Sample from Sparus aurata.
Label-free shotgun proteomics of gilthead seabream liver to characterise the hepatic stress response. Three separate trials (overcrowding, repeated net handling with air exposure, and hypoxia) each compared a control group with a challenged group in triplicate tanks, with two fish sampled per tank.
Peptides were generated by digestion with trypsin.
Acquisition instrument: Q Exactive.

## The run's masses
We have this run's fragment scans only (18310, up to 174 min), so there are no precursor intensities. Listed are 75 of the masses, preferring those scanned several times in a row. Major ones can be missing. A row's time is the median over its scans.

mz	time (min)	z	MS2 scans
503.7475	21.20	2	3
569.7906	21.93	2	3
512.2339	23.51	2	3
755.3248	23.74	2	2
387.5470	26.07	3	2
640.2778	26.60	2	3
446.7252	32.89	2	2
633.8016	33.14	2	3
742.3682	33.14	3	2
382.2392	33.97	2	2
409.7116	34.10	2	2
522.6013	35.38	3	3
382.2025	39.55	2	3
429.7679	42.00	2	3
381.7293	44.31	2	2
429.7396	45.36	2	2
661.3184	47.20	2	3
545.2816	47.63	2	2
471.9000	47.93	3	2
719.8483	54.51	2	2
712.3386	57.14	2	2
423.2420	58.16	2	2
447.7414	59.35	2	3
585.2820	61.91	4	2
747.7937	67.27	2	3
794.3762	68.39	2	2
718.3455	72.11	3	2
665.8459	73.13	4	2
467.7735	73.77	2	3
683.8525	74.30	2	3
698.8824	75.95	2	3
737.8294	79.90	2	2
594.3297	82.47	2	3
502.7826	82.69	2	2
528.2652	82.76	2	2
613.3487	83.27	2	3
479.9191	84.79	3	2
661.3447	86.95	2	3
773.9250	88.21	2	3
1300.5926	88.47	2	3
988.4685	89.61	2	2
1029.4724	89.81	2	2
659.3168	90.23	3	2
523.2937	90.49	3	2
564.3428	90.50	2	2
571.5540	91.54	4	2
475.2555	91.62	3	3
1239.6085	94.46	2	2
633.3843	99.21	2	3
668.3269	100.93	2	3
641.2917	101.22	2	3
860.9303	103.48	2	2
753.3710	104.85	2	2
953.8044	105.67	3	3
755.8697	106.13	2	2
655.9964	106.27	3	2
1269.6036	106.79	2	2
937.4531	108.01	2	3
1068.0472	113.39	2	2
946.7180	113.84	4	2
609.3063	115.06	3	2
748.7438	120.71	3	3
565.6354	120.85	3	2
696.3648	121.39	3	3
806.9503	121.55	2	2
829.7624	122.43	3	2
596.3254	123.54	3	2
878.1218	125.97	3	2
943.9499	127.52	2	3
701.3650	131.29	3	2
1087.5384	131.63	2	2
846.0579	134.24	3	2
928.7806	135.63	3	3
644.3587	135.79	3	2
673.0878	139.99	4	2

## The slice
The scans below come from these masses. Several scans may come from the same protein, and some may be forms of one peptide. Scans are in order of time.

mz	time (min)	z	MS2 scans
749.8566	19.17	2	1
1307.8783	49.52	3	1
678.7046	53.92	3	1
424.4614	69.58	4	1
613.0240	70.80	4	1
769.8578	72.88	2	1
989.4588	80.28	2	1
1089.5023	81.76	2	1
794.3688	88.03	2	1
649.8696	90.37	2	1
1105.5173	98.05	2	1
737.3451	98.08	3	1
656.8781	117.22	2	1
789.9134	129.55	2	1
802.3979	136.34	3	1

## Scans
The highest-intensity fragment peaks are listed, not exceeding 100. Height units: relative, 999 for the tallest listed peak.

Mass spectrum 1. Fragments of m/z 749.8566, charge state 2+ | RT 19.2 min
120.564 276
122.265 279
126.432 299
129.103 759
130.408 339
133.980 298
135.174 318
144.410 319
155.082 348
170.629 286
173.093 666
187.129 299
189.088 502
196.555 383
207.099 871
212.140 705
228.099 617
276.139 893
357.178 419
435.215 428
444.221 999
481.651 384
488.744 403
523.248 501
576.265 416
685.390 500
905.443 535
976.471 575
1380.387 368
Proposed sequence: KNGMYDNRSSAQK (prob. 60%)
Assignments: 444.221 -> y8-H2O(2+); 129.103 -> y1-H2O; 905.443 -> y8; 576.265 -> b5-H2O

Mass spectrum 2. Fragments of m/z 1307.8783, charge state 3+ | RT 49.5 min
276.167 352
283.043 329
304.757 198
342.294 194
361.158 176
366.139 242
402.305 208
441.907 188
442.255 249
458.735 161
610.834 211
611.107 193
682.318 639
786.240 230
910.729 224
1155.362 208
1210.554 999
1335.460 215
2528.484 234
Proposed sequence: unknown

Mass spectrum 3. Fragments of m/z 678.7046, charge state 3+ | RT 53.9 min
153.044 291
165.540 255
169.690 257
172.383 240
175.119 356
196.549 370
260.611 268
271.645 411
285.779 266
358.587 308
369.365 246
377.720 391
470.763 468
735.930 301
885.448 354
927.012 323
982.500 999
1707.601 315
Proposed sequence: HAVPHLVANLPGGGQSQPVR (prob. 90%)
Assignments: 982.500 -> y10; 271.645 -> b5(2+); 377.720 -> b7(2+); 175.119 -> y1; 885.448 -> y9

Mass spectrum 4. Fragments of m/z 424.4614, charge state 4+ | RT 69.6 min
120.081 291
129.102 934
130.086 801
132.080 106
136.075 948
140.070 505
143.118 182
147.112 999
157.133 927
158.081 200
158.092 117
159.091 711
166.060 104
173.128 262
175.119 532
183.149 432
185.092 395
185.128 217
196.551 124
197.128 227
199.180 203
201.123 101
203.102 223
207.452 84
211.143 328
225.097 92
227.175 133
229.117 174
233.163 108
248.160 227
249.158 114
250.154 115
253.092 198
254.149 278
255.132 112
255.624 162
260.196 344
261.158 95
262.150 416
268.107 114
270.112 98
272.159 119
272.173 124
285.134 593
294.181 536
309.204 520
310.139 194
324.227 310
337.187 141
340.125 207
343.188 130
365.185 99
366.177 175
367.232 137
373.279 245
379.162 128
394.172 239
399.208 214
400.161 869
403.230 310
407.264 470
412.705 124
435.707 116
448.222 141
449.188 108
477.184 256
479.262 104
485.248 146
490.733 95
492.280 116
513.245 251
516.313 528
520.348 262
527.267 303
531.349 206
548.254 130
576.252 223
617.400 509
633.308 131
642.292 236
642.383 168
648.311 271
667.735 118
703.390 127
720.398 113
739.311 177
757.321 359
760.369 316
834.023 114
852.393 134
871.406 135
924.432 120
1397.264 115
Proposed sequence: FHDLLAQLDDQHSR (prob. 99%)
Assignments: 400.161 -> b3; 285.134 -> b2; 175.119 -> y1; 262.150 -> y2; 757.321 -> y6; 527.267 -> y4; 120.081 -> Imm-F; 513.245 -> b4; 642.292 -> y5; 399.208 -> y3; 739.311 -> y6-H2O; 366.177 -> internal HDL; 255.624 -> y4-NH3(2+); 485.248 -> a4; 852.393 -> y7-H2O; 379.162 -> y6(2+); 158.092 -> y1-NH3; 435.707 -> y7(2+); 255.132 -> y4-H2O(2+); 479.262 -> internal HDLL; 490.733 -> y8-H2O(2+)

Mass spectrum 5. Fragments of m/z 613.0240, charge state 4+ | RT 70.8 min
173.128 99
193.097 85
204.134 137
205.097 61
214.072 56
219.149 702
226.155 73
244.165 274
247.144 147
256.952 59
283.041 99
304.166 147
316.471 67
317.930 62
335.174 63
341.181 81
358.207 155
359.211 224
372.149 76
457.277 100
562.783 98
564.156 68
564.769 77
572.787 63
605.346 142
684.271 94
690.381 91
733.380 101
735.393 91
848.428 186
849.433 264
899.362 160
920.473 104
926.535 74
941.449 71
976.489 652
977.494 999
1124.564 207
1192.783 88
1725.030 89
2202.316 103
Proposed sequence: SSWHDASAGYNETDTHLEIMGK (prob. 90%)
Assignments: 899.362 -> b9; 204.134 -> y2; 684.271 -> b6; 690.381 -> y6; 572.787 -> y10(2+); 335.174 -> y3

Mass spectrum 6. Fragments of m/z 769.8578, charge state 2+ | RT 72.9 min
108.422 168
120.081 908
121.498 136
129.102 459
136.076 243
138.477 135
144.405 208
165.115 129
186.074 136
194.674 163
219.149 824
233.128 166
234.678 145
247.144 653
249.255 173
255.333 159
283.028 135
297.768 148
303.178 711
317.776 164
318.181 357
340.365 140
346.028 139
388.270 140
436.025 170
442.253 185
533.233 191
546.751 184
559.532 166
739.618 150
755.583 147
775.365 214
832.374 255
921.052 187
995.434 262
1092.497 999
Proposed sequence: FVAEPYGLEDDQR (prob. 99%)
Assignments: 1092.497 -> y9; 120.081 -> Imm-F; 219.149 -> a2; 303.178 -> y2; 247.144 -> b2; 318.181 -> b3; 995.434 -> y8; 832.374 -> y7; 136.076 -> Imm-Y; 775.365 -> y6; 533.233 -> y4; 546.751 -> y9(2+)

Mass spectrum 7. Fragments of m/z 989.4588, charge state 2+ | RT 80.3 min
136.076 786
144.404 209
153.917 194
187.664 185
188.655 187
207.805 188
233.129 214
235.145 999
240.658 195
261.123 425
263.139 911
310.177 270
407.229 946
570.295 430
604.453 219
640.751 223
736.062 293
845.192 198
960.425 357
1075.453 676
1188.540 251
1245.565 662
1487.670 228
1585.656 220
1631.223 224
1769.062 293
Proposed sequence: YVIDNQGIDSDTSYPYK (prob. 99%)
Assignments: 235.145 -> a2; 407.229 -> y3; 263.139 -> b2; 136.076 -> Imm-Y; 1075.453 -> y9; 1245.565 -> y11; 570.295 -> y4; 261.123 -> internal YP; 960.425 -> y8; 310.177 -> y2; 1188.540 -> y10; 1487.670 -> y13; 1585.656 -> y14-NH3; 233.129 -> internal YP-CO

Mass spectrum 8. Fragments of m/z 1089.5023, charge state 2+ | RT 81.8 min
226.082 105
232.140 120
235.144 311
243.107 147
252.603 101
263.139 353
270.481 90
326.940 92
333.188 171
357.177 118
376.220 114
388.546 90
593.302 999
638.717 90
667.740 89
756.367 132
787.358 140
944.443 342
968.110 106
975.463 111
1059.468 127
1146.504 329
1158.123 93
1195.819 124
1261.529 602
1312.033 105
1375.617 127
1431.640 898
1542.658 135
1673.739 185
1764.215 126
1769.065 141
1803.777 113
Proposed sequence: YVIENQGIDSDTSYPYTGR (prob. 99%)
Assignments: 593.302 -> y5; 1431.640 -> y13; 1261.529 -> y11; 263.139 -> b2; 944.443 -> y8; 1146.504 -> y10; 235.144 -> a2; 1673.739 -> y15; 333.188 -> y3; 243.107 -> internal NQ; 787.358 -> b7-NH3; 1542.658 -> y14-NH3; 756.367 -> y6; 1059.468 -> y9; 232.140 -> y2; 357.177 -> internal IEN; 376.220 -> b3

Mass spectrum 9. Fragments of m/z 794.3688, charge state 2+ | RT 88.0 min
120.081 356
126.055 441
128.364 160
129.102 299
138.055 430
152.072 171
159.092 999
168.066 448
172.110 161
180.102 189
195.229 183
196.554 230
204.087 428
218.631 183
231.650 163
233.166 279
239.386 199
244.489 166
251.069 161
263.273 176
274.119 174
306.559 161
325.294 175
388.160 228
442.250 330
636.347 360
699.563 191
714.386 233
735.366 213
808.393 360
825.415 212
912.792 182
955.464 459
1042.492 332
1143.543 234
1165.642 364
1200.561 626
Proposed sequence: NSWGTSFGDQGYIR (prob. 90%)
Assignments: 159.092 -> Imm-W; 1200.561 -> y11; 955.464 -> y8; 636.347 -> y5; 808.393 -> y7; 120.081 -> Imm-F; 1042.492 -> y9; 1143.543 -> y10; 388.160 -> b3

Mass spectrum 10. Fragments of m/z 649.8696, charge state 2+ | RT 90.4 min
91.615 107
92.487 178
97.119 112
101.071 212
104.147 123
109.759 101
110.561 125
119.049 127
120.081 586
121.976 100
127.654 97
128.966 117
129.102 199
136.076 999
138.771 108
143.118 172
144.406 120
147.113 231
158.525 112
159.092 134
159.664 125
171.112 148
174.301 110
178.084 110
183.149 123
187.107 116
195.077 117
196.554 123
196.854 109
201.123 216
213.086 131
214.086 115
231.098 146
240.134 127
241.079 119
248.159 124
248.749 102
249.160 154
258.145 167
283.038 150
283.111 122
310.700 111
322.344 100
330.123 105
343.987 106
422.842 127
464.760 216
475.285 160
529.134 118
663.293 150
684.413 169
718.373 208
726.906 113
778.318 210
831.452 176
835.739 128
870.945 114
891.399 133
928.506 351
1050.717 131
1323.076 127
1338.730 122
Proposed sequence: LGLSPLNELSQK (prob. 98%)
Assignments: 928.506 -> y8; 147.113 -> y1; 464.760 -> y8(2+); 101.071 -> Imm-Q; 718.373 -> y6; 129.102 -> y1-H2O; 831.452 -> y7; 143.118 -> a2; 258.145 -> y2-NH3; 475.285 -> y4; 171.112 -> b2

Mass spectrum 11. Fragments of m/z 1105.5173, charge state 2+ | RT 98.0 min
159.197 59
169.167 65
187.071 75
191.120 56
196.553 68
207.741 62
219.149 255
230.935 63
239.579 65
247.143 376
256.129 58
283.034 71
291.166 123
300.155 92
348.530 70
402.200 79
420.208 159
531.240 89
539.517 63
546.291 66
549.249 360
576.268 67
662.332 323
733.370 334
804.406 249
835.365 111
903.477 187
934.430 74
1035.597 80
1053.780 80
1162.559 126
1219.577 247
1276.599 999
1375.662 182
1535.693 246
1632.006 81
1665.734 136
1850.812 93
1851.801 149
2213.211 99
Proposed sequence: VFIGEEC(cam)VGGGSDVAALEESGK (prob. 99%)
Assignments: 1276.599 -> y14; 247.143 -> b2; 549.249 -> y5; 733.370 -> y7; 662.332 -> y6; 219.149 -> a2; 804.406 -> y8; 1219.577 -> y13; 1535.693 -> y16; 903.477 -> y9; 1375.662 -> y15; 420.208 -> y4; 1851.801 -> y19 13C; 1162.559 -> y12; 291.166 -> y3; 835.365 -> b7; 1850.812 -> y19; 300.155 -> internal IGE; 531.240 -> y5-H2O; 402.200 -> y4-H2O; 187.071 -> internal GE; 934.430 -> b8; 546.291 -> b5

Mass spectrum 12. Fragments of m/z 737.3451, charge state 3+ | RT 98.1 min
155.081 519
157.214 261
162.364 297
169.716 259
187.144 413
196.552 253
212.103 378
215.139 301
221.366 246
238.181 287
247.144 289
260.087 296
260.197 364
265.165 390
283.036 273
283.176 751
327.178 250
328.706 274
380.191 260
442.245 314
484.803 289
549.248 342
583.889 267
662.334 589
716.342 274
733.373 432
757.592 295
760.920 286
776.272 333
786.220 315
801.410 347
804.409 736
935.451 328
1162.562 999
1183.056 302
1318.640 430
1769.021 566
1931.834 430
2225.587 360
Same neutral mass as scan 11, at another charge and at about the same time. Shared peaks include scan 11's b2, y5, y6, y7, y8 and y12.
Proposed sequence: VFIGEEC(cam)VGGGSDVAALEESGK (prob. 90%)
Assignments: 1162.562 -> y12; 804.409 -> y8; 662.334 -> y6; 733.373 -> y7; 549.248 -> y5; 260.087 -> internal GSD; 247.144 -> b2; 716.342 -> y7-NH3

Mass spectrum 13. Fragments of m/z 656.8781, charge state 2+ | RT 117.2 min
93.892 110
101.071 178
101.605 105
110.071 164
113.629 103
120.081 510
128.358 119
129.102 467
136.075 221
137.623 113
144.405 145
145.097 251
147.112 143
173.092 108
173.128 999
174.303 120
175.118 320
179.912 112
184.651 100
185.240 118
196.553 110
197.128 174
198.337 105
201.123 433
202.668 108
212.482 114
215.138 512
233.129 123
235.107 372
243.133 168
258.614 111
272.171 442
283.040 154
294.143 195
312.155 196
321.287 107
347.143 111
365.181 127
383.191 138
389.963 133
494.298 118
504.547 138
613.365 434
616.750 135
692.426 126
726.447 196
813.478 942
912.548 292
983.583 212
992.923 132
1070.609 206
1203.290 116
Proposed sequence: ELSAVSLPDIIR (prob. 99%)
Assignments: 813.478 -> y7; 215.138 -> a2; 613.365 -> y5; 175.118 -> y1; 912.548 -> y8; 983.583 -> y9; 1070.609 -> y10; 312.155 -> b3-H2O; 726.447 -> y6; 243.133 -> b2; 383.191 -> b4-H2O

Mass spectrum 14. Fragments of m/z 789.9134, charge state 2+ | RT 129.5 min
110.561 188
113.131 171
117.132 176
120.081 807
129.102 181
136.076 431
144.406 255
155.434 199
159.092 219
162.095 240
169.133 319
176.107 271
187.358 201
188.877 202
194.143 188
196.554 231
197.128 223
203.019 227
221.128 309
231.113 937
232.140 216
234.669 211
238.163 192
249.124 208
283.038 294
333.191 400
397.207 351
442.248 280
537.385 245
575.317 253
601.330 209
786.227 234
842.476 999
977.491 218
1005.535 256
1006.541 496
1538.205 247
Proposed sequence: FTEPVYPGIEIWK (prob. 99%)
Assignments: 842.476 -> y7; 231.113 -> b2-H2O; 120.081 -> Imm-F; 136.076 -> Imm-Y; 333.191 -> y2; 397.207 -> internal PGIE; 169.133 -> internal PV-CO; 221.128 -> a2; 1005.535 -> y8; 575.317 -> y4; 197.128 -> internal PV; 159.092 -> Imm-W; 601.330 -> y10(2+); 249.124 -> b2; 129.102 -> y1-H2O

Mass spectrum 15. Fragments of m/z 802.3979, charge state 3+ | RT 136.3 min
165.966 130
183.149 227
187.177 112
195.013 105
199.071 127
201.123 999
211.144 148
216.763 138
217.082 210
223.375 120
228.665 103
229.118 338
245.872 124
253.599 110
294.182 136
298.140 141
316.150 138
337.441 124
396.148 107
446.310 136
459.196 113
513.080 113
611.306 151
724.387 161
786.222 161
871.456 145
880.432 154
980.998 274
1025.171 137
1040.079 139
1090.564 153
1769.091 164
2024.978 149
Proposed sequence: DLSEPLIDHSEGQLFLSETFK (prob. 90%)
Assignments: 201.123 -> a2; 229.118 -> b2; 980.998 -> y17(2+); 183.149 -> internal PL-CO; 217.082 -> internal SE; 724.387 -> y6; 611.306 -> y5; 211.144 -> internal PL; 871.456 -> y7; 298.140 -> b3-H2O; 316.150 -> b3; 294.182 -> y2; 199.071 -> internal SE-H2O

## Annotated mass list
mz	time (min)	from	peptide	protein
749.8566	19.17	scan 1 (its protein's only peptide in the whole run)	KNGMYDNRSSAQK (uncertain)	PAM, if the peptide is right (rests on one peptide)
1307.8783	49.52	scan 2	not assigned	-
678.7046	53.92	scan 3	HAVPHLVANLPGGGQSQPVR	CTNND1
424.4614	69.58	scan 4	FHDLLAQLDDQHSR	STAT1
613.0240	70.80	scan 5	SSWHDASAGYNETDTHLEIMGK	GAMT
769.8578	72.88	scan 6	FVAEPYGLEDDQR	CTNND1
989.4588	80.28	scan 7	YVIDNQGIDSDTSYPYK	CTSS
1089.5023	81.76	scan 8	YVIENQGIDSDTSYPYTGR	a variant or close relative of CTSS
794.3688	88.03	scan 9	NSWGTSFGDQGYIR	CTSS
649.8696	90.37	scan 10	LGLSPLNELSQK	TPD52L2
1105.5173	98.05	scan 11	VFIGEEC(cam)VGGGSDVAALEESGK	GLRX
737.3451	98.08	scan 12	VFIGEEC(cam)VGGGSDVAALEESGK	GLRX
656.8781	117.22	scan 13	ELSAVSLPDIIR	STAT1
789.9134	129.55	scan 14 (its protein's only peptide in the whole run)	FTEPVYPGIEIWK	B30.2/SPRY domain-containing protein (A0A671Y2X0) (rests on one peptide)
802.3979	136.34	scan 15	DLSEPLIDHSEGQLFLSETFK	CSAD

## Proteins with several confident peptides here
- Scans 3 and 6: 2 peptides of Catenin delta 1 (CTNND1, A0A671YXH2). These scans cover residues 243-255 and 726-745 of its 917 residues.
- Scans 4 and 13: 2 peptides of Signal transducer and activator of transcription (STAT1, A0A671XHP9). These scans cover residues 57-70 and 634-645 of its 763 residues.
- Scans 7, 8 and 9: 3 peptides of Cystein proteinase inhibitor protein salarin (CTSS, A0A671VG63) or of its close relatives.